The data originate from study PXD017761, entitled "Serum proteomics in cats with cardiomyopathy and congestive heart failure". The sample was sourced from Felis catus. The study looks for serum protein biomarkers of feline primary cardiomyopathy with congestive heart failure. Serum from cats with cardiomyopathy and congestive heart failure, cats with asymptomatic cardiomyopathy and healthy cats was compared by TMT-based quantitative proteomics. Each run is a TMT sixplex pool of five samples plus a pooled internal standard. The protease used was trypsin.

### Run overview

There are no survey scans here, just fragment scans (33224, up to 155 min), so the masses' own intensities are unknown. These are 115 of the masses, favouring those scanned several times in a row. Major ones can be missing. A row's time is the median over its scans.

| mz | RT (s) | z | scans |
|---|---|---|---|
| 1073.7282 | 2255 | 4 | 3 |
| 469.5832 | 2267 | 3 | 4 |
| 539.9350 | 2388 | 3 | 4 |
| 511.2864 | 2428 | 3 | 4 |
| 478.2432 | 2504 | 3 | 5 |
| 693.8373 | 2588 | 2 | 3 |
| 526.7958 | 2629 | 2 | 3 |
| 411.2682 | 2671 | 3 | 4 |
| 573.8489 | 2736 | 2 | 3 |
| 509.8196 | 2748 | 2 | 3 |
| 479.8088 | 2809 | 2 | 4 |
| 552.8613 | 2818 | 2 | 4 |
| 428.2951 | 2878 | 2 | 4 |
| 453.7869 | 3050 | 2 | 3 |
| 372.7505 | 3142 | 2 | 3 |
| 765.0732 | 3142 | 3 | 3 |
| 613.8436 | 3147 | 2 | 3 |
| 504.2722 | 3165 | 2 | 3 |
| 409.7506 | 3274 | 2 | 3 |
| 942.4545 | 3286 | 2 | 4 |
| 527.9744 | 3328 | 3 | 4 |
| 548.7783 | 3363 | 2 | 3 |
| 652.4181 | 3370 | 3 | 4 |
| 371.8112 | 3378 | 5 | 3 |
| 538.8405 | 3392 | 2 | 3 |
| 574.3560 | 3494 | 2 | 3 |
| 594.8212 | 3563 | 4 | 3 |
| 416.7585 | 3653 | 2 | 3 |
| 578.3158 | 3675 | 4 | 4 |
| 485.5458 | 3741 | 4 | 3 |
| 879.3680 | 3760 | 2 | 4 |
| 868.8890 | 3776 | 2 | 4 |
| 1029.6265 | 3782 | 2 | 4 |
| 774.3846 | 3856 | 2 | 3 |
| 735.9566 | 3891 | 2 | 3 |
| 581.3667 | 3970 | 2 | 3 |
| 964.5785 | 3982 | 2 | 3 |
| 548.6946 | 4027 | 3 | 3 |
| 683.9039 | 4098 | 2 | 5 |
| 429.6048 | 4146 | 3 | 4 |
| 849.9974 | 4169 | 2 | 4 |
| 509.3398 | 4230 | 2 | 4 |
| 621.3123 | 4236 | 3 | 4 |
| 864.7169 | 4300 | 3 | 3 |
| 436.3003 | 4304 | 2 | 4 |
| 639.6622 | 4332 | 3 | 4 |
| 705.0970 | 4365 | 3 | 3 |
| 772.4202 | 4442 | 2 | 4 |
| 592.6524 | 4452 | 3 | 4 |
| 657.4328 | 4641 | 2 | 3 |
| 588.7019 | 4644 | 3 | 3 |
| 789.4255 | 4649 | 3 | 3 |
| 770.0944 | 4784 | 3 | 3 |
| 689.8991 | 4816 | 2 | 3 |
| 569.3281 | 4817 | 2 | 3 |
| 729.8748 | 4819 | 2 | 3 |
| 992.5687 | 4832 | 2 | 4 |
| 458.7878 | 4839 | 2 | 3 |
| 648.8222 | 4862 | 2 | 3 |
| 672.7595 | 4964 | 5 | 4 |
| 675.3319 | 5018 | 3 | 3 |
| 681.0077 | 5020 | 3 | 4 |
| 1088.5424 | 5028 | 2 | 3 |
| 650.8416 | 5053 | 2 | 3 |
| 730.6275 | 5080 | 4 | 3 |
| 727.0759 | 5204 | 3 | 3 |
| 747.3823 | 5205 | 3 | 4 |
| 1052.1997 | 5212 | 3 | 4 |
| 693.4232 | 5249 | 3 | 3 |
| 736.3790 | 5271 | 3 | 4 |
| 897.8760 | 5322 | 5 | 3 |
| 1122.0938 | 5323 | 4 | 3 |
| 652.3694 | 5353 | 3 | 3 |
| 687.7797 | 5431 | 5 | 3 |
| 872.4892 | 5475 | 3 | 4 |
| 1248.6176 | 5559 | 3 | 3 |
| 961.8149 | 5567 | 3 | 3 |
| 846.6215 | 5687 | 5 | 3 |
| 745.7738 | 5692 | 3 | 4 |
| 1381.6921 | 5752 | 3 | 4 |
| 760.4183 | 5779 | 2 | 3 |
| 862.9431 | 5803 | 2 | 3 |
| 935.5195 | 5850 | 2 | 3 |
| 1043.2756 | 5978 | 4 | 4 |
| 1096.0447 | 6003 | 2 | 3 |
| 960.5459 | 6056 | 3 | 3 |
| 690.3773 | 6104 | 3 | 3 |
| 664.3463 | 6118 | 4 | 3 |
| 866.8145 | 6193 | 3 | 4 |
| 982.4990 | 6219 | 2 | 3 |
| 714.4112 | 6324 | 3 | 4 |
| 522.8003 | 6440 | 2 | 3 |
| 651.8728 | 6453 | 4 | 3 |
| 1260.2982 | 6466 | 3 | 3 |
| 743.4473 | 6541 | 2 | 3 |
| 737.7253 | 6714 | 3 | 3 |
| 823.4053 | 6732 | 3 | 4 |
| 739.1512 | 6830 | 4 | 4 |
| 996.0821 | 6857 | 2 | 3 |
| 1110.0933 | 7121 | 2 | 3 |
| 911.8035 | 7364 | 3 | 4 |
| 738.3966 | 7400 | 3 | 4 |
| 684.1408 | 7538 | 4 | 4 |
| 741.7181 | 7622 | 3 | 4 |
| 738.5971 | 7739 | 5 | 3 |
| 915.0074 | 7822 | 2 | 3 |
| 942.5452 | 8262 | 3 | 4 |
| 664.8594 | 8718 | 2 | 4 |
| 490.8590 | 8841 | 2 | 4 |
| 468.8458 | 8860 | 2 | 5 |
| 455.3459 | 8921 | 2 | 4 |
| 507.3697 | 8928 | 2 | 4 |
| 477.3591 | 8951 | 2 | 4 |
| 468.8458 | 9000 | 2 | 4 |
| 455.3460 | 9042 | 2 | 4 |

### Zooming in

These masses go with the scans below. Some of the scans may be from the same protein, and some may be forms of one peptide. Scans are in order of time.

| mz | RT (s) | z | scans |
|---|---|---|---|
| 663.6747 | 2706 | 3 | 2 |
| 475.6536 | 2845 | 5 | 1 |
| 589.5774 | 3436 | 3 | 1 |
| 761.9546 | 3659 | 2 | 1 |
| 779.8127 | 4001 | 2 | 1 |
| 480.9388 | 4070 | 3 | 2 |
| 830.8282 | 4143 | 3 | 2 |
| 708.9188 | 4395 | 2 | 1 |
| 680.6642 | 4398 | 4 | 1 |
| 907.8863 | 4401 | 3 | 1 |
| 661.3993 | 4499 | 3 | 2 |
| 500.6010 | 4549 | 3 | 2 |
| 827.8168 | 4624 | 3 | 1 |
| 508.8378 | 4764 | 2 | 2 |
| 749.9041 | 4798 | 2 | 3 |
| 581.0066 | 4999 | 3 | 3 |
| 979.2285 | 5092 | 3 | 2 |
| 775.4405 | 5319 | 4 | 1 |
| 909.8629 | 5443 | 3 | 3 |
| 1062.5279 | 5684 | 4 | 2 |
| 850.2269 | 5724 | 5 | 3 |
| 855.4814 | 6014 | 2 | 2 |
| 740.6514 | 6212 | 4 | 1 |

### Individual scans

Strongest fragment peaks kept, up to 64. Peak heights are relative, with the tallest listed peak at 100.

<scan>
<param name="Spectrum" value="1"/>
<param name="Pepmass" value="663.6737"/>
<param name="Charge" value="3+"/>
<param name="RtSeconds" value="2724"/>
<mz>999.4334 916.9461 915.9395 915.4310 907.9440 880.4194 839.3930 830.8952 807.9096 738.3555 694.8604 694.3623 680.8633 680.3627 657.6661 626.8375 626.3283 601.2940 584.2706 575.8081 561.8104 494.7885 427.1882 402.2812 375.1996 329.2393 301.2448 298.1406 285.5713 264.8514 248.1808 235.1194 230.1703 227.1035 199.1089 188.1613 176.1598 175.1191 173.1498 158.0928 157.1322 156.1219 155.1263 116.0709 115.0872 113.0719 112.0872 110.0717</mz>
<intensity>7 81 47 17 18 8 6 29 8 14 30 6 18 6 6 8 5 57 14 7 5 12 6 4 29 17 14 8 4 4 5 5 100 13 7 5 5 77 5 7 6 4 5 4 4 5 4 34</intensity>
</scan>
Likeliest peptide: (+229.16)-VGSK(+229.16)C(+57.02)C(+57.02)THPEAER
Conf.: 99%
From: Albumin (ALB, P49064)
Explained peaks: 110.0717 -> immonium H; 112.0872 -> immonium R-NH3; 158.0928 -> y1-NH3; 175.1191 -> y1; 199.1089 -> internal-PE-CO; 227.1035 -> internal-PE; 230.1703 -> intact tag; 235.1194 -> internal-HP; 298.1406 -> internal-PEA; 301.2448 -> a1; 329.2393 -> b1; 375.1996 -> y3; 575.8081 -> b6^2+; 584.2706 -> y5-NH3; 601.2940 -> y5; 626.3283 -> b7^2+; 657.6661 -> prec-H2O^3+; 694.8604 -> b8^2+; 738.3555 -> y6; 807.9096 -> b10^2+; 830.8952 -> y12^2+; 839.3930 -> y7; 907.9440 -> b12^2+; 999.4334 -> y8

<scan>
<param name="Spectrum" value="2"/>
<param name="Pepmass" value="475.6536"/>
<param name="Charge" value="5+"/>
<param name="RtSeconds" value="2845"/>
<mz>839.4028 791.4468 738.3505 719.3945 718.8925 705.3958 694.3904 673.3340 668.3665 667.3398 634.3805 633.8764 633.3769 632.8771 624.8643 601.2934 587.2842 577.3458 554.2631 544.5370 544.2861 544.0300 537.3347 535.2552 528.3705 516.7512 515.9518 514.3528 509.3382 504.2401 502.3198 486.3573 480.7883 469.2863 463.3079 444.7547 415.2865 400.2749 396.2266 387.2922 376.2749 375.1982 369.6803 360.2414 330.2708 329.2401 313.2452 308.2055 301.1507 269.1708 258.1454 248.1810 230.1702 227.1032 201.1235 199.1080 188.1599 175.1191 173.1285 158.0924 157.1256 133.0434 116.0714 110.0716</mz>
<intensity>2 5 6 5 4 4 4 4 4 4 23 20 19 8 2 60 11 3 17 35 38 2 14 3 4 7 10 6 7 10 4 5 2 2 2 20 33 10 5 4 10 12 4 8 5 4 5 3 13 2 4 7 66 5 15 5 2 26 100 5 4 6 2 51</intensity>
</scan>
Relative to scan 1, this peptide measures about 385.23 Da heavier. The peaks in common include that scan's y1, y3, y5, y6 and y7.
Likeliest peptide: SLGK(+229.16)VGSK(+229.16)C(+57.02)C(+57.02)THPEAER
Conf.: 99%
From: Albumin (ALB, P49064)
Explained peaks: 110.0716 -> immonium H; 133.0434 -> immonium C(cam); 158.0924 -> y1-NH3; 173.1285 -> a2; 175.1191 -> y1; 199.1080 -> internal-PE-CO; 201.1235 -> b2; 227.1032 -> internal-PE; 230.1702 -> intact tag; 258.1454 -> b3; 301.1507 -> y5^2+; 308.2055 -> b4^2+; 369.6803 -> y6^2+; 375.1982 -> y3; 387.2922 -> internal-GK(+229.16)-CO; 415.2865 -> internal-GK(+229.16); 502.3198 -> internal-GSK(+229.16); 504.2401 -> y4; 514.3528 -> internal-GK(+229.16)V; 528.3705 -> internal-LGK(+229.16); 535.2552 -> y11^3+; 554.2631 -> y12^3+; 587.2842 -> y13^3+; 601.2934 -> y5; 738.3505 -> y6; 839.4028 -> y7

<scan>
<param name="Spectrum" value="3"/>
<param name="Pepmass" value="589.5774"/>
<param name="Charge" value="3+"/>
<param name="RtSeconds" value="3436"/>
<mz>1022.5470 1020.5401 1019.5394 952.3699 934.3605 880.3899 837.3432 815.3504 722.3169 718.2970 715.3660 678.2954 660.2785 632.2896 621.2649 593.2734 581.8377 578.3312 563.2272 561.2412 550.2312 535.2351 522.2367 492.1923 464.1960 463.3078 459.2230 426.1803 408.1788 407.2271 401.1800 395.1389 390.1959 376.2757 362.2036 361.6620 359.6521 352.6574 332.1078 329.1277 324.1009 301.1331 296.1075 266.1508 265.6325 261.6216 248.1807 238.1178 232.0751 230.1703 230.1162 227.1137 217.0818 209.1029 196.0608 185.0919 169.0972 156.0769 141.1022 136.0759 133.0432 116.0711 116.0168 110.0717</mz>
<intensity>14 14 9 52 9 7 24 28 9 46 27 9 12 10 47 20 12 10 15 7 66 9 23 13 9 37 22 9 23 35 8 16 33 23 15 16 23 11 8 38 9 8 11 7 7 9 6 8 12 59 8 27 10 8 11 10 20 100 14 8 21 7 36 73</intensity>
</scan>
Likeliest peptide: (+229.16)-C(+57.02)C(+57.02)ATDDPPAC(+57.02)YAH
Conf.: 99%
From: Albumin (ALB, P49064)
Explained peaks: 110.0717 -> immonium H; 133.0432 -> immonium C(cam); 136.0759 -> immonium Y; 141.1022 -> internal-PA-CO; 156.0769 -> y1; 169.0972 -> internal-PA; 209.1029 -> y2-H2O; 217.0818 -> internal-TD; 227.1137 -> y2; 230.1703 -> intact tag; 232.0751 -> internal-C(+57.02)A; 266.1508 -> internal-PPA; 296.1075 -> internal-C(+57.02)Y-CO; 324.1009 -> internal-C(+57.02)Y; 329.1277 -> internal-PAC(+57.02); 332.1078 -> internal-TDD; 359.6521 -> y6^2+; 362.2036 -> a1; 395.1389 -> internal-AC(+57.02)Y; 408.1788 -> y7^2+; 426.1803 -> internal-PPAC(+57.02); 492.1923 -> internal-PAC(+57.02)Y; 522.2367 -> a2; 550.2312 -> b2; 563.2272 -> internal-PAC(+57.02)YA; 593.2734 -> a3; 621.2649 -> b3; 660.2785 -> internal-PPAC(+57.02)YA; 718.2970 -> y6; 722.3169 -> b4; 815.3504 -> y7; 837.3432 -> b5; 934.3605 -> b6-H2O; 952.3699 -> b6

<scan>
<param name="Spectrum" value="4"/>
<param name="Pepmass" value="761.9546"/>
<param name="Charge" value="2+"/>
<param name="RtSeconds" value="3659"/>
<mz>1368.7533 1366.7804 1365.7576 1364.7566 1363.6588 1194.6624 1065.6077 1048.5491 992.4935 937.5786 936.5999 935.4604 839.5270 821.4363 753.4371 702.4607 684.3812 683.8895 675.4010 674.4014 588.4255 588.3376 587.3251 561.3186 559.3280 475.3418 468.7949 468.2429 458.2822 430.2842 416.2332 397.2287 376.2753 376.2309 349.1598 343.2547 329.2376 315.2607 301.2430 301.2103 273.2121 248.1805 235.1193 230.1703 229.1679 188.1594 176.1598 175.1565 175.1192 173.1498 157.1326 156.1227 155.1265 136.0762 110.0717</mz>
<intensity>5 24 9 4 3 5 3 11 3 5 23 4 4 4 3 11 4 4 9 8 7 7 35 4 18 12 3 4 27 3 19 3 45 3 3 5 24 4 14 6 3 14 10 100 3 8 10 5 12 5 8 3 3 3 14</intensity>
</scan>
Likeliest peptide: (+229.16)-VEEPHNLVK(+229.16)
Conf.: 99%
From: Albumin (ALB, P49064)
Explained peaks: 110.0717 -> immonium H; 230.1703 -> intact tag; 235.1193 -> internal-PH; 301.2430 -> a1; 329.2376 -> b1; 349.1598 -> internal-PHN; 376.2753 -> y1; 430.2842 -> a2; 458.2822 -> b2; 468.2429 -> b6^2+; 468.7949 -> y6^2+; 475.3418 -> y2; 559.3280 -> a3; 587.3251 -> b3; 588.4255 -> y3; 684.3812 -> b4; 702.4607 -> y4; 753.4371 -> prec-NH3^2+; 821.4363 -> b5; 839.5270 -> y5; 935.4604 -> b6; 936.5999 -> y6; 1048.5491 -> b7; 1065.6077 -> y7; 1194.6624 -> y8

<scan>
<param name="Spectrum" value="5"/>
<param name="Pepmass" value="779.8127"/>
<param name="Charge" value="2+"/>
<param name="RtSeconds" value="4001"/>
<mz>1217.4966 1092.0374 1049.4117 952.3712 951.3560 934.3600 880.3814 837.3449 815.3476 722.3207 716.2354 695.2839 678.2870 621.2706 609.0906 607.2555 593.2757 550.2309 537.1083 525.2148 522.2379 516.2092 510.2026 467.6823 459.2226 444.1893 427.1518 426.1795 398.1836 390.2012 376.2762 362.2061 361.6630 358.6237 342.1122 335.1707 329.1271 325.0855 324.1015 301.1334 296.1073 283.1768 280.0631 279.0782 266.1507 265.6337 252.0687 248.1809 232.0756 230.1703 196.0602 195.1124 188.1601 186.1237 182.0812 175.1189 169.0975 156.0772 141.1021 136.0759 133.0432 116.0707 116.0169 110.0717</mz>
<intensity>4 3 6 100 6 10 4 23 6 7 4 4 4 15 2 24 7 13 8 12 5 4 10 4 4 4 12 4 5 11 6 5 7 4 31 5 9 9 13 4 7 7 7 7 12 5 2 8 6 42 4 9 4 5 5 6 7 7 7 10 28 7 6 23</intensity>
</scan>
Compared with scan 3, this peptide measures about 208.10 Da lighter. The peaks in common include scan 3's b2, b3, b4, b5 and b6. Moved by the same mass: that scan's y6 to 510.2026 (y4 here), y7 to 607.2555 (y5 here).
Likeliest peptide: (+229.16)-C(+57.02)C(+57.02)ATDDPPAC(+57.02)Y
Conf.: 99%
From: Albumin (ALB, P49064)
Explained peaks: 133.0432 -> immonium C(cam); 136.0759 -> immonium Y; 141.1021 -> internal-PA-CO; 169.0975 -> internal-PA; 182.0812 -> y1; 195.1124 -> internal-PP; 230.1703 -> intact tag; 232.0756 -> internal-C(+57.02)A; 266.1507 -> internal-PPA; 324.1015 -> y2-H2O; 329.1271 -> internal-PAC(+57.02); 342.1122 -> y2; 362.2061 -> a1; 390.2012 -> b1; 426.1795 -> internal-PPAC(+57.02); 510.2026 -> y4; 522.2379 -> a2; 550.2309 -> b2; 593.2757 -> a3; 607.2555 -> y5; 621.2706 -> b3; 722.3207 -> b4; 837.3449 -> b5; 934.3600 -> b6-H2O; 952.3712 -> b6

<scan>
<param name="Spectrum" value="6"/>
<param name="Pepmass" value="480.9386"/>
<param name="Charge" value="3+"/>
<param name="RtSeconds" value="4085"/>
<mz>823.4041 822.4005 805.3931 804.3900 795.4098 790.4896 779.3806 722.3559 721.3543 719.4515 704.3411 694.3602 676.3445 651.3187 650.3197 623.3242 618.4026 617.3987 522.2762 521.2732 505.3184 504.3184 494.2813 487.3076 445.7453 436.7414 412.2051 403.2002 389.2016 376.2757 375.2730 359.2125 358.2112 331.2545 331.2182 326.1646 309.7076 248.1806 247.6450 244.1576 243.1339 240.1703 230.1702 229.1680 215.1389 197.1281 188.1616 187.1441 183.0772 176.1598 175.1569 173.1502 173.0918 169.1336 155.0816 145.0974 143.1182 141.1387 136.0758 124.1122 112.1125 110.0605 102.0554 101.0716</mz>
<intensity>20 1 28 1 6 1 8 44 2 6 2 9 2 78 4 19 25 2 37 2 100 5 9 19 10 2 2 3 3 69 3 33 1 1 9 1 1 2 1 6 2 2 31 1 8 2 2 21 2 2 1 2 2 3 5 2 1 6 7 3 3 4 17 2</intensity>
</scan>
Likeliest peptide: (+229.16)-EYEATLEK(+229.16)
Conf.: 99%
From: Albumin (ALB, P49064)
Explained peaks: 102.0554 -> immonium E; 136.0758 -> immonium Y; 145.0974 -> internal-AT-CO; 155.0816 -> internal-AT-H2O; 173.0918 -> internal-AT; 187.1441 -> internal-TL-CO; 197.1281 -> internal-TL-H2O; 215.1389 -> internal-TL; 230.1702 -> intact tag; 243.1339 -> internal-LE; 244.1576 -> y2-H2O^2+; 309.7076 -> y3^2+; 331.2182 -> a1; 359.2125 -> b1; 376.2757 -> y1; 487.3076 -> y2-H2O; 494.2813 -> a2; 505.3184 -> y2; 522.2762 -> b2; 618.4026 -> y3; 623.3242 -> a3; 651.3187 -> b3; 694.3602 -> a4; 704.3411 -> b4-H2O; 719.4515 -> y4; 722.3559 -> b4; 790.4896 -> y5; 795.4098 -> a5; 805.3931 -> b5-H2O; 823.4041 -> b5

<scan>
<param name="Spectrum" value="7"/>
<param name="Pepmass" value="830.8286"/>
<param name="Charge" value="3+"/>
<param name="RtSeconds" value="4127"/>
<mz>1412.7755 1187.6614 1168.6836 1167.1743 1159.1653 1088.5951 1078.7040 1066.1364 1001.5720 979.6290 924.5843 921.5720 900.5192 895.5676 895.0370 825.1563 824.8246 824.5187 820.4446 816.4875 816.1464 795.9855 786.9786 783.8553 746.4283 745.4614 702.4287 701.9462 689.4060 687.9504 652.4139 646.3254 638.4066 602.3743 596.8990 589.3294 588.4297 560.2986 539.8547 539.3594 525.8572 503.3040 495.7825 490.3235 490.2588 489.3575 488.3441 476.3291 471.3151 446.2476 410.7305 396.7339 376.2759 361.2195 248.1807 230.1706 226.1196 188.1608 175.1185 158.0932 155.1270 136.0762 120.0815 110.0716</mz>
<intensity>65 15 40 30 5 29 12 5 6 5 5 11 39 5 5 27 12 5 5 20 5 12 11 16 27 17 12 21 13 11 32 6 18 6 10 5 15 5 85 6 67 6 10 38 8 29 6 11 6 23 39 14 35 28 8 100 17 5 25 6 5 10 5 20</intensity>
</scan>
Likeliest peptide: YTK(+229.16)K(+229.16)VPQVSTPTLVEVSR
Conf.: 99%
From: Albumin (ALB, P49064)
Explained peaks: 136.0762 -> immonium Y; 158.0932 -> y1-NH3; 175.1185 -> y1; 226.1196 -> internal-PQ; 230.1706 -> intact tag; 361.2195 -> y3; 490.2588 -> y4; 490.3235 -> b4^2+; 539.8547 -> b5^2+; 589.3294 -> y5; 652.4139 -> b7^2+; 701.9462 -> b8^2+; 745.4614 -> b9^2+; 786.9786 -> b10-H2O^2+; 795.9855 -> b10^2+; 824.8246 -> prec-H2O^3+; 825.1563 -> prec-NH3^3+; 895.0370 -> b12^2+; 900.5192 -> y8; 979.6290 -> b4; 1001.5720 -> y9; 1078.7040 -> b5; 1088.5951 -> y10; 1187.6614 -> y11; 1412.7755 -> y13

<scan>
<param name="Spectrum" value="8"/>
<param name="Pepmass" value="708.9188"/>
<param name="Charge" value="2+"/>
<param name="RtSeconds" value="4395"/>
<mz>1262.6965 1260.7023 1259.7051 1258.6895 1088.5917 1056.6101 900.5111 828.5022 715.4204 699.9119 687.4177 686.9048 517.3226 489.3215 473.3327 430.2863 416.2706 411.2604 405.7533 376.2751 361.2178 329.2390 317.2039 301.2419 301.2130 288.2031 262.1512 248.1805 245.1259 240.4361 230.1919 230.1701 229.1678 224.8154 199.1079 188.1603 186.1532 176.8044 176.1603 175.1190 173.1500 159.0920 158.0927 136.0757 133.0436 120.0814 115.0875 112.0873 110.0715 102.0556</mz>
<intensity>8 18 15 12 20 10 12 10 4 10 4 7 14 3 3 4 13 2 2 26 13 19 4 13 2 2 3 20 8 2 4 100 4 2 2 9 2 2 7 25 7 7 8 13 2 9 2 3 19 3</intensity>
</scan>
Compared with scan 7, the neutral mass is about 1073.64 Da lighter. Recurring here: scan 7's y1, y3, y8 and y10.
Likeliest peptide: (+229.16)-VSTPTLVEVSR
Conf.: 99%
From: Albumin (ALB, P49064)
Explained peaks: 102.0556 -> immonium E; 112.0873 -> immonium R-NH3; 158.0927 -> y1-NH3; 175.1190 -> y1; 230.1701 -> intact tag; 245.1259 -> y2-NH3; 262.1512 -> y2; 301.2419 -> a1; 329.2390 -> b1; 361.2178 -> y3; 411.2604 -> internal-PTLV; 416.2706 -> b2; 489.3215 -> a3; 517.3226 -> b3; 699.9119 -> prec-H2O^2+; 715.4204 -> b5; 828.5022 -> b6; 900.5111 -> y8; 1056.6101 -> b8; 1088.5917 -> y10

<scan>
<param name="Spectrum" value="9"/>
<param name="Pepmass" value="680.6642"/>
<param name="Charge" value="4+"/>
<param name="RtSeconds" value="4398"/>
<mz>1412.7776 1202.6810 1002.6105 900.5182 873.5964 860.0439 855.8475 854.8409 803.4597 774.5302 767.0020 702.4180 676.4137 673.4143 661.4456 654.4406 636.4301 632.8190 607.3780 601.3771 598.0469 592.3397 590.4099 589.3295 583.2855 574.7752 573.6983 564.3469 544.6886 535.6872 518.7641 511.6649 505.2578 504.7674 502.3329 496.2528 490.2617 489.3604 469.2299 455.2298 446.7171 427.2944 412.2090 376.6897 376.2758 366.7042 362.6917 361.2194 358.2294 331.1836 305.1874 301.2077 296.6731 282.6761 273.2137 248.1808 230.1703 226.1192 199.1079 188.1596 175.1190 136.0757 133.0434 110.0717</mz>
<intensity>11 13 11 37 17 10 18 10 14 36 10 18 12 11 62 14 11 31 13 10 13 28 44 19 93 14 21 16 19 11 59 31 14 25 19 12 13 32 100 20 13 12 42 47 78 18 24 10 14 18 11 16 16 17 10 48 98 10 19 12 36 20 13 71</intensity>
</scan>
Against scan 7, the neutral mass is about 229.16 Da heavier. Shared peaks include that scan's y1, y3, y4, y5, y8 and y13. Shifted by that mass, divided by the ion's charge: that scan's b5^2+ to 654.4406, b7^2+ to 767.0020, b9^2+ to 860.0439.
Likeliest peptide: (+229.16)-YTK(+229.16)K(+229.16)VPQVSTPTLVEVSR
Conf.: 99%
From: Albumin (ALB, P49064)
Explained peaks: 136.0757 -> immonium Y; 175.1190 -> y1; 230.1703 -> intact tag; 361.2194 -> y3; 490.2617 -> y4; 511.6649 -> b7^3+; 544.6886 -> b8^3+; 573.6983 -> b9^3+; 589.3295 -> y5; 607.3780 -> b10^3+; 654.4406 -> b5^2+; 673.4143 -> b12^3+; 676.4137 -> prec-NH3^4+; 702.4180 -> y6; 767.0020 -> b7^2+; 803.4597 -> y7; 860.0439 -> b9^2+; 900.5182 -> y8; 1412.7776 -> y13

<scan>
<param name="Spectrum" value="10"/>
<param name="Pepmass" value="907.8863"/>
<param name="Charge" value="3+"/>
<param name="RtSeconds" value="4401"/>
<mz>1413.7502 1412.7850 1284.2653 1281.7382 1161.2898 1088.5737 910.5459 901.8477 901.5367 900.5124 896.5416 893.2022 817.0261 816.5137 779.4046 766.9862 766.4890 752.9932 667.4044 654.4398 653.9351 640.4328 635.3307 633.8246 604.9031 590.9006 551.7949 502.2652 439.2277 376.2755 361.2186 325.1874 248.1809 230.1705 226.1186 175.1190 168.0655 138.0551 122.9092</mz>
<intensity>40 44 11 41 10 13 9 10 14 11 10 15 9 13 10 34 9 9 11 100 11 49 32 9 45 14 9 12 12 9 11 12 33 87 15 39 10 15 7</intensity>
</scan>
Likeliest peptide: (+229.16)-YTK(+229.16)K(+229.16)VPQVSTPTLVEVSR selected as M+2
Conf.: 90%
From: Albumin (ALB, P49064)
Explained peaks: 175.1190 -> y1; 230.1705 -> intact tag; 325.1874 -> internal-VPQ; 361.2186 -> y3; 604.9031 -> b4^2+; 654.4398 -> b5^2+; 766.9862 -> b7^2+; 816.5137 -> b8^2+; 900.5124 -> y8; 901.5367 -> prec-NH3^3+; 1088.5737 -> y10; 1412.7850 -> y13

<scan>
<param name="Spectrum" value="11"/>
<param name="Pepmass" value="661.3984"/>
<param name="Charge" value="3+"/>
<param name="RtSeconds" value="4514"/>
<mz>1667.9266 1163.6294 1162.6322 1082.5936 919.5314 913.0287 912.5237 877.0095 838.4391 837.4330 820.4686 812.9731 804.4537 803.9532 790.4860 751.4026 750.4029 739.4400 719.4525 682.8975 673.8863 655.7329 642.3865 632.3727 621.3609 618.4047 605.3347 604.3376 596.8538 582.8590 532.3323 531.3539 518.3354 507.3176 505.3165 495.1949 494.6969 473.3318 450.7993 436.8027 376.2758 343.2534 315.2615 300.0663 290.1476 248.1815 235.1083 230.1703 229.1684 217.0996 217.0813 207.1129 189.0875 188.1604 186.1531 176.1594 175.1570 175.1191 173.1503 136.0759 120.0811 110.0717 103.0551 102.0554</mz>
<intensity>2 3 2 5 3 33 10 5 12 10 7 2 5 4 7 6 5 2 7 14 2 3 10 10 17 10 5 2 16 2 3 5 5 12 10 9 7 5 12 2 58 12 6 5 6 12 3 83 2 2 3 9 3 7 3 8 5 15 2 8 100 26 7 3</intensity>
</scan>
Compared with scan 6, the neutral mass is about 541.38 Da heavier. The peaks in common include that scan's y1, y2, y3, y4 and y5.
Likeliest peptide: (+229.16)-LAK(+229.16)EYEATLEK(+229.16)
Conf.: 99%
From: Albumin (ALB, P49064)
Explained peaks: 102.0554 -> immonium E; 136.0759 -> immonium Y; 230.1703 -> intact tag; 315.2615 -> a1; 343.2534 -> b1; 376.2758 -> y1; 450.7993 -> b4^2+; 505.3165 -> y2; 532.3323 -> b5^2+; 596.8538 -> b6^2+; 618.4047 -> y3; 632.3727 -> b7^2+; 673.8863 -> b8-H2O^2+; 682.8975 -> b8^2+; 719.4525 -> y4; 739.4400 -> b9^2+; 790.4860 -> y5; 803.9532 -> b10^2+; 804.4537 -> b10^2+ isotope; 820.4686 -> y10^2+; 919.5314 -> y6; 1082.5936 -> y7

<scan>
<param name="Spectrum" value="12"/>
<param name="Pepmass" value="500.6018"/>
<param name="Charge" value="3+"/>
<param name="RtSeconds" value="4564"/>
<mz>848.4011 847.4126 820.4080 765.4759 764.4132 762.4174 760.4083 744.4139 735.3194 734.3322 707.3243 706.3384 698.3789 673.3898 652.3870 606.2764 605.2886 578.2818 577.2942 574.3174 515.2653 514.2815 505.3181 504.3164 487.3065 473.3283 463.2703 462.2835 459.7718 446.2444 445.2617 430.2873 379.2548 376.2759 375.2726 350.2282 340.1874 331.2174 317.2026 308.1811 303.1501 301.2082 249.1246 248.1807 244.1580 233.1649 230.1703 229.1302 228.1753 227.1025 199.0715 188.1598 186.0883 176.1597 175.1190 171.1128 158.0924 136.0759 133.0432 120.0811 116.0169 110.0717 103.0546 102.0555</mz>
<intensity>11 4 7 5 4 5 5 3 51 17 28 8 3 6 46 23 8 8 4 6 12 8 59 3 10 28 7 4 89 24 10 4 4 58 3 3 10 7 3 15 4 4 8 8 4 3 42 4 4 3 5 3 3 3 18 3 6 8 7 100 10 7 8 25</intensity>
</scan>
Likeliest peptide: (+229.16)-TN(+0.98)C(+57.02)ELFEK(+229.16)
Conf.: 95%
From: Albumin (ALB, P49064)
Explained peaks: 102.0555 -> immonium E; 120.0811 -> immonium F; 133.0432 -> immonium C(cam); 230.1703 -> intact tag; 244.1580 -> y2-H2O^2+; 331.2174 -> b1; 376.2759 -> y1; 446.2444 -> b2; 487.3065 -> y2-H2O; 505.3181 -> y2; 578.2818 -> a3; 606.2764 -> b3; 652.3870 -> y3; 707.3243 -> a4; 735.3194 -> b4; 765.4759 -> y4; 820.4080 -> a5; 848.4011 -> b5

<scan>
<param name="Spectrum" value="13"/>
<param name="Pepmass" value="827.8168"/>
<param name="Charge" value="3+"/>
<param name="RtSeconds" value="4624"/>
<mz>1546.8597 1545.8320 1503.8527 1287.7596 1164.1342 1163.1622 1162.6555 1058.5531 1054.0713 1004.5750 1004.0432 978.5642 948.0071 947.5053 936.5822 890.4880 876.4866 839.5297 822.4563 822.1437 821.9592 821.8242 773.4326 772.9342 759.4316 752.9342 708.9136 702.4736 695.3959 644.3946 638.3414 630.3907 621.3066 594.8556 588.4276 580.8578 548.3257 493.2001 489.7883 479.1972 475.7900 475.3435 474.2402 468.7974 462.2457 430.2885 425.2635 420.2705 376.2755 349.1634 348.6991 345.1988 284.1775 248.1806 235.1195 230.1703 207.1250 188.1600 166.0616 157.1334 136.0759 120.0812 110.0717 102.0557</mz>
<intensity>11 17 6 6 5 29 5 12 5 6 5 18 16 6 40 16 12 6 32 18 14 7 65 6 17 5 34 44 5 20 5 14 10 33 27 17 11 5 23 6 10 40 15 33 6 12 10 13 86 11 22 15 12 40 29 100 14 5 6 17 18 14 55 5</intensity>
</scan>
Against scan 4, the neutral mass is about 958.53 Da heavier. Shared peaks include scan 4's y1, y2, y3, y4, y5, y6 and y6^2+. Moved by the same mass, divided by the ion's charge: that scan's b1 to 1287.7596 (b7 here), b3 to 1545.8320 (b9 here), b6^2+ to 947.5053 (b12^2+ here).
Likeliest peptide: (+229.16)-DEFK(+229.16)PLVEEPHNLVK(+229.16)
Conf.: 99%
From: Albumin (ALB, P49064)
Explained peaks: 102.0557 -> immonium E; 110.0717 -> immonium H; 120.0812 -> immonium F; 207.1250 -> internal-PH-CO; 230.1703 -> intact tag; 235.1195 -> internal-PH; 345.1988 -> b1; 349.1634 -> internal-PHN; 376.2755 -> y1; 420.2705 -> y5^2+; 462.2457 -> internal-PHNL; 468.7974 -> y6^2+; 474.2402 -> b2; 475.3435 -> y2; 489.7883 -> b4^2+; 588.4276 -> y3; 594.8556 -> b6^2+; 621.3066 -> b3; 644.3946 -> b7^2+; 695.3959 -> y10-NH3^2+; 702.4736 -> y4; 708.9136 -> b8^2+; 773.4326 -> b9^2+; 821.8242 -> prec-H2O^3+; 821.9592 -> b10^2+; 822.1437 -> prec-NH3^3+; 839.5297 -> y5; 890.4880 -> b11^2+; 936.5822 -> y6; 947.5053 -> b12^2+; 978.5642 -> b4; 1004.0432 -> b13^2+; 1287.7596 -> b7; 1503.8527 -> y11; 1545.8320 -> b9

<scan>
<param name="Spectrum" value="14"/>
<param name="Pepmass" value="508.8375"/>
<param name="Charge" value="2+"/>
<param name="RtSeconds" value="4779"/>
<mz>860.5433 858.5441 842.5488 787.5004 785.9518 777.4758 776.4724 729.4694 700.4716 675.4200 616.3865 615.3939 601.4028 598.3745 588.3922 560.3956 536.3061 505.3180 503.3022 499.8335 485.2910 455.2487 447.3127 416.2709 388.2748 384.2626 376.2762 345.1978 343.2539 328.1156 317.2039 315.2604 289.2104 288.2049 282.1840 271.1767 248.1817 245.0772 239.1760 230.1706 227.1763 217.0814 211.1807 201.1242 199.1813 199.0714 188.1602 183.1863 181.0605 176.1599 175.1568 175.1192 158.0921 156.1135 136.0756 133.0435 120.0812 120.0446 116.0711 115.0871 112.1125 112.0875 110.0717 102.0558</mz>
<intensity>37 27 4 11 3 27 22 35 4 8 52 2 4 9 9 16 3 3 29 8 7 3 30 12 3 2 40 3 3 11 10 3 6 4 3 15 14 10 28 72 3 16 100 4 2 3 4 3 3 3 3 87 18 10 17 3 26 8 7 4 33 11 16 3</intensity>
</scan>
Likeliest peptide: (+229.16)-SVSLLLR
Conf.: 99%
From: Albumin (ALB, P49064)
Explained peaks: 112.0875 -> immonium R-NH3; 158.0921 -> y1-NH3; 175.1192 -> y1; 230.1706 -> intact tag; 271.1767 -> y2-NH3; 288.2049 -> y2; 289.2104 -> a1; 317.2039 -> b1; 384.2626 -> y3-NH3; 388.2748 -> a2; 416.2709 -> b2; 485.2910 -> b3-H2O; 499.8335 -> prec-H2O^2+; 503.3022 -> b3; 588.3922 -> a4; 598.3745 -> b4-H2O; 601.4028 -> y5; 616.3865 -> b4; 700.4716 -> y6; 729.4694 -> b5; 842.5488 -> b6

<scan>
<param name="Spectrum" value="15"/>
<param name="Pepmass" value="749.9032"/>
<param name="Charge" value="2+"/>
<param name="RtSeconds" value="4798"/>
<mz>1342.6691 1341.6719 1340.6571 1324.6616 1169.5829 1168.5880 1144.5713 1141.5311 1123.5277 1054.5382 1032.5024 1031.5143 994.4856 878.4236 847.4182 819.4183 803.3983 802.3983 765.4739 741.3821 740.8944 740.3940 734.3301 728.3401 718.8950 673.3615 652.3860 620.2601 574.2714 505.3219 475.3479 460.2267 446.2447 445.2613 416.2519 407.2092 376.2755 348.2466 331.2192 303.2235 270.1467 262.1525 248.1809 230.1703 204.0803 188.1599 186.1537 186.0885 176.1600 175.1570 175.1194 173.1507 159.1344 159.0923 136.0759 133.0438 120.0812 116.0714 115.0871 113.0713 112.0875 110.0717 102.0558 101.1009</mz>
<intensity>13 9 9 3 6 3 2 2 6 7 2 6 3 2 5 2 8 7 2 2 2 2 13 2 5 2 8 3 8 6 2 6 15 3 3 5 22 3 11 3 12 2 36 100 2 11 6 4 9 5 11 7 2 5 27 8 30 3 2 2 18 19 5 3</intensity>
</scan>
Relative to scan 12, the neutral mass is about 0.99 Da lighter. The peaks in common include that scan's b1, y1, y2, y3 and y4. Shifted by that mass: scan 12's b2 to 445.2613, b4 to 734.3301, b5 to 847.4182.
Likeliest peptide: (+229.16)-TNC(+57.02)ELFEK(+229.16)
Conf.: 99%
From: Albumin (ALB, P49064)
Explained peaks: 102.0558 -> immonium E; 120.0812 -> immonium F; 133.0438 -> immonium C(cam); 230.1703 -> intact tag; 303.2235 -> a1; 331.2192 -> b1; 376.2755 -> y1; 445.2613 -> b2; 505.3219 -> y2; 652.3860 -> y3; 734.3301 -> b4; 740.8944 -> prec-H2O^2+; 741.3821 -> prec-NH3^2+; 765.4739 -> y4; 819.4183 -> a5; 847.4182 -> b5; 994.4856 -> b6; 1054.5382 -> y6; 1123.5277 -> b7; 1168.5880 -> y7

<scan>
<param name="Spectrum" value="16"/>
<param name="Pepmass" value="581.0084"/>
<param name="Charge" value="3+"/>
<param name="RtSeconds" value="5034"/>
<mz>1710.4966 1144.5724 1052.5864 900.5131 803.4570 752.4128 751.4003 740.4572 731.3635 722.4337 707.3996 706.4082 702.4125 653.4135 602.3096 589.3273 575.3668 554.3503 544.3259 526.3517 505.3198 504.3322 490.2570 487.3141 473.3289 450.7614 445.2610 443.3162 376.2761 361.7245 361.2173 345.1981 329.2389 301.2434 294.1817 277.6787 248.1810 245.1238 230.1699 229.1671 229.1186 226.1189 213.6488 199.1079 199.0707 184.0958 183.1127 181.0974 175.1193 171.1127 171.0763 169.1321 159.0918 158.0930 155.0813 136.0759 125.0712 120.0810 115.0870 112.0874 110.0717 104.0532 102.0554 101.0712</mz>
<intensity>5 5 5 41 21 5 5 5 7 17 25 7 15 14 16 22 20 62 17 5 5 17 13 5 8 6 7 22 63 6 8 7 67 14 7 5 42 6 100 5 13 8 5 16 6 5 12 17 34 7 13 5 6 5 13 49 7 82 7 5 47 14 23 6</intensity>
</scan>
Against scan 8, this peptide measures about 324.18 Da heavier. The peaks in common include scan 8's b1, y1, y3 and y8. Moved by the same mass: that scan's b2 to 740.4572 (b5 here).
Likeliest peptide: (+229.16)-VPQVSTPTLVEVSR
Conf.: 99%
From: Albumin (ALB, P49064)
Explained peaks: 101.0712 -> immonium Q; 102.0554 -> immonium E; 112.0874 -> immonium R-NH3; 158.0930 -> y1-NH3; 175.1193 -> y1; 230.1699 -> intact tag; 245.1238 -> y2-NH3; 301.2434 -> a1; 329.2389 -> b1; 361.2173 -> y3; 450.7614 -> y8^2+; 490.2570 -> y4; 526.3517 -> a3; 554.3503 -> b3; 589.3273 -> y5; 653.4135 -> b4; 702.4125 -> y6; 722.4337 -> b5-H2O; 740.4572 -> b5; 803.4570 -> y7; 900.5131 -> y8

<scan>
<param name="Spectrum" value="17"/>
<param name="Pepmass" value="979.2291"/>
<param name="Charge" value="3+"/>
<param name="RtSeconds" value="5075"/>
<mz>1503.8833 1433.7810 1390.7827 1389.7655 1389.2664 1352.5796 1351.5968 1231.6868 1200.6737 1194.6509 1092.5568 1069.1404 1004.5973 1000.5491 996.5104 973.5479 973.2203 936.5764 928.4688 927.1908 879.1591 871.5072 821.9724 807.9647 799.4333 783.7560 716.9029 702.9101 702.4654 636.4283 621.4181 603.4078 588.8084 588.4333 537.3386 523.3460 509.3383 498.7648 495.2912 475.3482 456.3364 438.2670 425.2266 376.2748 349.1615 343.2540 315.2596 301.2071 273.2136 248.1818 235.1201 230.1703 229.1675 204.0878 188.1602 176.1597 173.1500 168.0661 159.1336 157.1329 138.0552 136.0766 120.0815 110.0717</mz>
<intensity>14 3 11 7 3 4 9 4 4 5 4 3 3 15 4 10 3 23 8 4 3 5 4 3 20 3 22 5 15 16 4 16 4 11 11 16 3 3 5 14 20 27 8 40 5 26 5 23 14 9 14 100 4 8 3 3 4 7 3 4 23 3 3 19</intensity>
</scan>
Relative to scan 13, this peptide measures about 454.24 Da heavier. Recurring here: that scan's y1, y2, y3, y4, y6 and y11. Moved by the same mass, divided by the ion's charge: scan 13's b1 to 799.4333 (b5 here), b2 to 928.4688 (b6 here), b4^2+ to 716.9029 (b8^2+ here), b6^2+ to 821.9724 (b10^2+ here), b7^2+ to 871.5072 (b11^2+ here).
Likeliest peptide: (+229.16)-AHVFDEFK(+229.16)PLVEEPHNLVK(+229.16)
Conf.: 99%
From: Albumin (ALB, P49064)
Explained peaks: 110.0717 -> immonium H; 120.0815 -> immonium F; 230.1703 -> intact tag; 235.1201 -> internal-PH; 273.2136 -> a1; 301.2071 -> b1; 349.1615 -> internal-PHN; 376.2748 -> y1; 438.2670 -> b2; 475.3482 -> y2; 509.3383 -> a3; 537.3386 -> b3; 588.4333 -> y3; 702.4654 -> y4; 716.9029 -> b8^2+; 799.4333 -> b5; 821.9724 -> b10^2+; 871.5072 -> b11^2+; 879.1591 -> y18^3+; 928.4688 -> b6; 936.5764 -> y6; 973.2203 -> prec-H2O^3+; 973.5479 -> prec-NH3^3+; 1000.5491 -> b13^2+; 1004.5973 -> y13^2+; 1069.1404 -> y14^2+; 1194.6509 -> y8; 1503.8833 -> y11

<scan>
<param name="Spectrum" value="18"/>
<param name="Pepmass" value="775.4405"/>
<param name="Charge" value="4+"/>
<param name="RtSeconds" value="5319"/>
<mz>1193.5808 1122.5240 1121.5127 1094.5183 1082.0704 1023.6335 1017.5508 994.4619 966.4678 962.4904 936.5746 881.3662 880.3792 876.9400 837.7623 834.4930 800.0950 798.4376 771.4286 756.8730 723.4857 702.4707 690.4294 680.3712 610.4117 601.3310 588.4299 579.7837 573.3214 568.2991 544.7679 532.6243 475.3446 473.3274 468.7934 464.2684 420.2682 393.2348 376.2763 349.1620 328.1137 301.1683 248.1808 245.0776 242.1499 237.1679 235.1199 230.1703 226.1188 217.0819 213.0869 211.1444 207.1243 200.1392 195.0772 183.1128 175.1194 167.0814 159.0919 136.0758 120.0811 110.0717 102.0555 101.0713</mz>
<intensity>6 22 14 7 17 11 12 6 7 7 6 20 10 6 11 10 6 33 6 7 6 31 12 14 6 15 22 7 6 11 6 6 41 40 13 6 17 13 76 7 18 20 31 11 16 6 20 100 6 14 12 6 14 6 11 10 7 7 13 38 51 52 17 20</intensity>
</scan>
Against scan 17, this peptide measures about 163.07 Da heavier. Shared peaks include scan 17's y1, y2, y3, y4 and y6. Shifted by that mass, divided by the ion's charge: that scan's b1 to 464.2684 (b2 here), b2 to 601.3310 (b3 here), b5 to 962.4904 (b6 here), b8^2+ to 798.4376 (b9^2+ here), b13^2+ to 1082.0704 (b14^2+ here).
Likeliest peptide: (+229.16)-YAHVFDEFK(+229.16)PLVEEPHNLVK(+229.16)
Conf.: 99%
From: Albumin (ALB, P49064)
Explained peaks: 102.0555 -> immonium E; 110.0717 -> immonium H; 120.0811 -> immonium F; 136.0758 -> immonium Y; 207.1243 -> internal-PH-CO; 211.1444 -> internal-PL; 217.0819 -> internal-DE-CO; 230.1703 -> intact tag; 235.1199 -> internal-PH; 245.0776 -> internal-DE; 301.1683 -> b3^2+; 349.1620 -> internal-PHN; 376.2763 -> y1; 393.2348 -> b1; 420.2682 -> y5^2+; 464.2684 -> b2; 468.7934 -> y6^2+; 475.3446 -> y2; 532.6243 -> b9^3+; 568.2991 -> internal-PLVEE; 588.4299 -> y3; 601.3310 -> b3; 702.4707 -> y4; 798.4376 -> b9^2+; 837.7623 -> b17^3+; 936.5746 -> y6; 962.4904 -> b6; 1017.5508 -> b13^2+; 1082.0704 -> b14^2+

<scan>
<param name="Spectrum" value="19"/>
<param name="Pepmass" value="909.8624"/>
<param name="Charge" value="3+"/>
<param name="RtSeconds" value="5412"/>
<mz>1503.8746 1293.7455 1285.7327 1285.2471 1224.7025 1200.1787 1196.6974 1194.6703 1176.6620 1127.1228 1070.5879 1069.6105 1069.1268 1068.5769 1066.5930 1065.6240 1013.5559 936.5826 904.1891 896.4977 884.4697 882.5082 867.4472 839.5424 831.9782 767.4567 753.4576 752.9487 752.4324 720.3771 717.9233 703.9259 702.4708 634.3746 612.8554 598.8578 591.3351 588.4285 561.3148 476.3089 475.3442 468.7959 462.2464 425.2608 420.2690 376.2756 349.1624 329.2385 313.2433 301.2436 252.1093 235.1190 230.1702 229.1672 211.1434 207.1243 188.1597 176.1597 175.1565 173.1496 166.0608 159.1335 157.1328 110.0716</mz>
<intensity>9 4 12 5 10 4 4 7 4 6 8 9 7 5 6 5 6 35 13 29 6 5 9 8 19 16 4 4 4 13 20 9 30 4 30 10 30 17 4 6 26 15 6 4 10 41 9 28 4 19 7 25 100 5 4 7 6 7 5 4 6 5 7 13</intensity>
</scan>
Compared with scan 17, this peptide measures about 208.10 Da lighter. Recurring here: scan 17's y1, y2, y3, y4, y6, y8, y11 and y14^2+. Moved by the same mass, divided by the ion's charge: that scan's b3 to 329.2385 (b1 here), b5 to 591.3351 (b3 here), b6 to 720.3771 (b4 here), b8^2+ to 612.8554 (b6^2+ here), b10^2+ to 717.9233 (b8^2+ here).
Likeliest peptide: (+229.16)-VFDEFK(+229.16)PLVEEPHNLVK(+229.16)
Conf.: 99%
From: Albumin (ALB, P49064)
Explained peaks: 110.0716 -> immonium H; 207.1243 -> internal-PH-CO; 211.1434 -> internal-PL; 230.1702 -> intact tag; 235.1190 -> internal-PH; 252.1093 -> internal-HN; 301.2436 -> a1; 329.2385 -> b1; 349.1624 -> internal-PHN; 376.2756 -> y1; 420.2690 -> y5^2+; 462.2464 -> internal-PHNL; 468.7959 -> y6^2+; 475.3442 -> y2; 476.3089 -> b2; 561.3148 -> internal-PHNLV; 588.4285 -> y3; 591.3351 -> b3; 612.8554 -> b6^2+; 634.3746 -> internal-EFK(+229.16); 702.4708 -> y4; 717.9233 -> b8^2+; 720.3771 -> b4; 767.4567 -> b9^2+; 831.9782 -> b10^2+; 867.4472 -> b5; 896.4977 -> b11^2+; 904.1891 -> prec-NH3^3+; 936.5826 -> y6; 1013.5559 -> b13^2+; 1065.6240 -> y7; 1069.1268 -> y14^2+; 1070.5879 -> b14^2+; 1127.1228 -> b15^2+; 1176.6620 -> b16^2+; 1194.6703 -> y8; 1200.1787 -> y16^2+; 1224.7025 -> b6; 1293.7455 -> y9; 1503.8746 -> y11

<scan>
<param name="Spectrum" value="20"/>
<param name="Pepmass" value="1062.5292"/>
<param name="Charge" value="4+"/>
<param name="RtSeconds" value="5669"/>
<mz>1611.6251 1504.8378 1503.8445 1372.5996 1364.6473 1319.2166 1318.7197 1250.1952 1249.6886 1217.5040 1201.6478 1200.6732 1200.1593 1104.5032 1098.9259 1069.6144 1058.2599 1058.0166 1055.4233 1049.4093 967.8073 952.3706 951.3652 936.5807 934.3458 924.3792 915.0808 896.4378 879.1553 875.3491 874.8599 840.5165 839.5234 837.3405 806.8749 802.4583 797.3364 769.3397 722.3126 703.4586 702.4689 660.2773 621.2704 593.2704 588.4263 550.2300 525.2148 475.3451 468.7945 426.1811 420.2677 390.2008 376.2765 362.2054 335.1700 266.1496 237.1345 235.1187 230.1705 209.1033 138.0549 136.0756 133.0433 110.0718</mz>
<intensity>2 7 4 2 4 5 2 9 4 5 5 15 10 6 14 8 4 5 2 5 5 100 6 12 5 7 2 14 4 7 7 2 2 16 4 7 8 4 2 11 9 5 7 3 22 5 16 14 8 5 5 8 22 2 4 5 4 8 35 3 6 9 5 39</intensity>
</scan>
Likeliest peptide: unassigned

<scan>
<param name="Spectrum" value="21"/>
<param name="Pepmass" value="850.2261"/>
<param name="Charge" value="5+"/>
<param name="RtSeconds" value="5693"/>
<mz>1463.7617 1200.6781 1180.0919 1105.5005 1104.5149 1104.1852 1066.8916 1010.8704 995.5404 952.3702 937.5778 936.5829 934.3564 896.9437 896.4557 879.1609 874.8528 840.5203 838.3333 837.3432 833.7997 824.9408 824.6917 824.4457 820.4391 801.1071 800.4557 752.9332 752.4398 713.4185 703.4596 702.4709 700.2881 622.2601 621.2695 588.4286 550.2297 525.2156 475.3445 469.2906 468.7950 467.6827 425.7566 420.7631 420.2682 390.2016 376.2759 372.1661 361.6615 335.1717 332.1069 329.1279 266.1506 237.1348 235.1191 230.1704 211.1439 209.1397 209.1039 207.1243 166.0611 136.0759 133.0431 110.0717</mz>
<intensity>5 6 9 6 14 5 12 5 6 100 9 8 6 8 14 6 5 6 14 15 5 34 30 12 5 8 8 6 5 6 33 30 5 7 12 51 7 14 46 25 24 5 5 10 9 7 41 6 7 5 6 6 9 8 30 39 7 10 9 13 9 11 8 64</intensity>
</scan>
Likeliest peptide: (+229.16)-C(+57.02)C(+57.02)ATDDPPAC(+57.02)YAHVFDEFK(+229.16)PLVEEPHN(+0.98)LVK(+229.16)
Conf.: 50%
Other possibilities: (+229.16)-C(+57.02)C(+57.02)ATDDPPAC(+57.02)YAHVFDEFK(+229.16)PLVEEPHNLVK(+229.16) selected as M+1 [40%]
A deamidated peptide is hard to tell from a heavier isotope of the unmodified one.
From: Albumin (ALB, P49064)
Explained peaks (top candidate): 110.0717 -> immonium H; 133.0431 -> immonium C(cam); 136.0759 -> immonium Y; 207.1243 -> internal-PH-CO; 209.1039 -> internal-AH; 209.1397 -> internal-HV-CO; 211.1439 -> internal-PL; 230.1704 -> intact tag; 235.1191 -> internal-PH; 237.1348 -> internal-HV; 266.1506 -> internal-PPA; 329.1279 -> internal-PAC(+57.02); 332.1069 -> internal-TDD; 372.1661 -> internal-YAH; 376.2759 -> y1; 390.2016 -> b1; 420.7631 -> y5^2+; 469.2906 -> y6^2+; 475.3445 -> y2; 550.2297 -> b2; 588.4286 -> y3; 621.2695 -> b3; 700.2881 -> internal-PAC(+57.02)YAH; 703.4596 -> y4; 713.4185 -> y14^3+; 752.9332 -> y11^2+; 833.7997 -> y17^3+; 837.3432 -> b5; 840.5203 -> y5; 874.8528 -> b13^2+; 934.3564 -> b6-H2O; 937.5778 -> y6; 952.3702 -> b6; 1010.8704 -> y21^3+; 1066.8916 -> y23^3+; 1104.1852 -> b24^3+; 1104.5149 -> b24^3+ isotope; 1200.6781 -> y16^2+

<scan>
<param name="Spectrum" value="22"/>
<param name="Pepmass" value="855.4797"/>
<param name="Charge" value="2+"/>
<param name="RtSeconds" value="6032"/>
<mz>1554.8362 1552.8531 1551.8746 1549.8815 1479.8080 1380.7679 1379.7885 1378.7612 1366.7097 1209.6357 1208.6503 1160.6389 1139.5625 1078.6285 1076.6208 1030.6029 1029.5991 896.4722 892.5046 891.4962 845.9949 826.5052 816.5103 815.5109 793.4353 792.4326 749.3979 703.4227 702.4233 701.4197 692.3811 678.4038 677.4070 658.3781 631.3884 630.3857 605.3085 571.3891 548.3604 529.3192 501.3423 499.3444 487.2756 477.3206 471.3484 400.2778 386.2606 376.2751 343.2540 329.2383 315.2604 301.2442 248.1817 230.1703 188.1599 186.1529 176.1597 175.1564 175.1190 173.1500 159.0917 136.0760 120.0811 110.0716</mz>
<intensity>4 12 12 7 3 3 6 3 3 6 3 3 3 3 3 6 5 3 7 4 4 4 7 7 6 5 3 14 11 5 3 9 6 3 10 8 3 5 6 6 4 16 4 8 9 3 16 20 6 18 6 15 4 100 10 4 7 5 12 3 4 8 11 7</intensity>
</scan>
Likeliest peptide: (+229.16)-LGEYGFQNALLVR selected as M+1
Conf.: 40%
Other possibilities: (+229.16)-LGEYGFQN(+0.98)ALLVR [30%]
From: Albumin (ALB, P49064), if the peptide is right
Explained peaks (top candidate): 120.0811 -> immonium F; 136.0760 -> immonium Y; 175.1190 -> y1; 230.1703 -> intact tag; 315.2604 -> a1; 343.2540 -> b1; 400.2778 -> b2; 529.3192 -> b3; 571.3891 -> y5; 692.3811 -> b4; 749.3979 -> b5; 896.4722 -> b6; 1366.7097 -> y12

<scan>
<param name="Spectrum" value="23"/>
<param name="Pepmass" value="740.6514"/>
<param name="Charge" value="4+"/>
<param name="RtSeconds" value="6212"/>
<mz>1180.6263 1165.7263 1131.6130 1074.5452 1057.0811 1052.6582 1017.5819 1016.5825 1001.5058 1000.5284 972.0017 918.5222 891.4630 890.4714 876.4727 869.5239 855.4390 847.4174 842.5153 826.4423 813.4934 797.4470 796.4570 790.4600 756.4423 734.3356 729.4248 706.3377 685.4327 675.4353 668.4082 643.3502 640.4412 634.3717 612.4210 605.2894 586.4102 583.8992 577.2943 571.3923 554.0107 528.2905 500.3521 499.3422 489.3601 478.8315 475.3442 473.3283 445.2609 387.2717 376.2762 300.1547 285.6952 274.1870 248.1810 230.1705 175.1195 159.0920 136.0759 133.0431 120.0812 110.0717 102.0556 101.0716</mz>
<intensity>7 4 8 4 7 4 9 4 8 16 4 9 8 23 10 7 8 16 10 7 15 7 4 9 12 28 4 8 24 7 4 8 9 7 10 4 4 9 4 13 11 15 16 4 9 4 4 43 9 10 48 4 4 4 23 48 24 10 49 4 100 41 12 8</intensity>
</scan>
Relative to scan 15, the neutral mass is about 1460.78 Da heavier. Shared peaks include scan 15's b2, b4 and b5.
Likeliest peptide: (+229.16)-TNC(+57.02)ELFEK(+229.16)LGEYGFQNALLVR
Conf.: 99%
From: Albumin (ALB, P49064)
Explained peaks: 101.0716 -> immonium Q; 102.0556 -> immonium E; 120.0812 -> immonium F; 133.0431 -> immonium C(cam); 136.0759 -> immonium Y; 175.1195 -> y1; 230.1705 -> intact tag; 274.1870 -> y2; 300.1547 -> internal-LGE; 387.2717 -> y3; 445.2609 -> b2; 500.3521 -> y4; 571.3923 -> y5; 577.2943 -> a3; 605.2894 -> b3; 634.3717 -> internal-FEK(+229.16); 668.4082 -> y6-NH3; 685.4327 -> y6; 706.3377 -> a4; 734.3356 -> b4; 796.4570 -> y7-NH3; 797.4470 -> b9^2+; 813.4934 -> y7; 847.4174 -> b5; 890.4714 -> b11^2+; 972.0017 -> b12^2+; 1017.5819 -> y9; 1057.0811 -> y16^2+

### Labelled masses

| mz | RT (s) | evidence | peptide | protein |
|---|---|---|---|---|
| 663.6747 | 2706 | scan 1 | (+229.16)-VGSK(+229.16)C(+57.02)C(+57.02)THPEAER | ALB |
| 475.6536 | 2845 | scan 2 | SLGK(+229.16)VGSK(+229.16)C(+57.02)C(+57.02)THPEAER | ALB |
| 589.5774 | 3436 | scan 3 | (+229.16)-C(+57.02)C(+57.02)ATDDPPAC(+57.02)YAH | ALB |
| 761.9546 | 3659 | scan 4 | (+229.16)-VEEPHNLVK(+229.16) | ALB |
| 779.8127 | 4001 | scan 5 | (+229.16)-C(+57.02)C(+57.02)ATDDPPAC(+57.02)Y | ALB |
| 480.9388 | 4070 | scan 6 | (+229.16)-EYEATLEK(+229.16) | ALB |
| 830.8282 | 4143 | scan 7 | YTK(+229.16)K(+229.16)VPQVSTPTLVEVSR | ALB |
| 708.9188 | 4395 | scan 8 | (+229.16)-VSTPTLVEVSR | ALB |
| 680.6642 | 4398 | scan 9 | (+229.16)-YTK(+229.16)K(+229.16)VPQVSTPTLVEVSR | ALB |
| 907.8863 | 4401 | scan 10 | (+229.16)-YTK(+229.16)K(+229.16)VPQVSTPTLVEVSR selected as M+2 | ALB |
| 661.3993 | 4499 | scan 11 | (+229.16)-LAK(+229.16)EYEATLEK(+229.16) | ALB |
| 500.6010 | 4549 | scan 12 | (+229.16)-TN(+0.98)C(+57.02)ELFEK(+229.16) | ALB |
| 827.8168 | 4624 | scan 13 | (+229.16)-DEFK(+229.16)PLVEEPHNLVK(+229.16) | ALB |
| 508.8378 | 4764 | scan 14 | (+229.16)-SVSLLLR | ALB |
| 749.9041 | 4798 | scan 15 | (+229.16)-TNC(+57.02)ELFEK(+229.16) | ALB |
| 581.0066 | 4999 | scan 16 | (+229.16)-VPQVSTPTLVEVSR | ALB |
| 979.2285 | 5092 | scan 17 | (+229.16)-AHVFDEFK(+229.16)PLVEEPHNLVK(+229.16) | ALB |
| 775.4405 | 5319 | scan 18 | (+229.16)-YAHVFDEFK(+229.16)PLVEEPHNLVK(+229.16) | ALB |
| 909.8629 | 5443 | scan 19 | (+229.16)-VFDEFK(+229.16)PLVEEPHNLVK(+229.16) | ALB |
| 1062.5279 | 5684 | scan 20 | unknown | - |
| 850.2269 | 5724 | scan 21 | (+229.16)-C(+57.02)C(+57.02)ATDDPPAC(+57.02)YAHVFDEFK(+229.16)PLVEEPHN(+0.98)LVK(+229.16) (uncertain) | ALB |
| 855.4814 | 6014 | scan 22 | (+229.16)-LGEYGFQNALLVR selected as M+1 (only a guess) | ALB, if the peptide is right |
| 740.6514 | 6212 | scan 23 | (+229.16)-TNC(+57.02)ELFEK(+229.16)LGEYGFQNALLVR | ALB |

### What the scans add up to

- Scans 1, 2, 3, 4, 5, 6, 7, 8, 9, 10, 11, 12, 13, 14, 15, 16, 17, 18, 19, 21 and 23: 18 peptides of Albumin (ALB, P49064). These scans cover residues 366-469 of its 608 residues. Scan 22 may belong here too.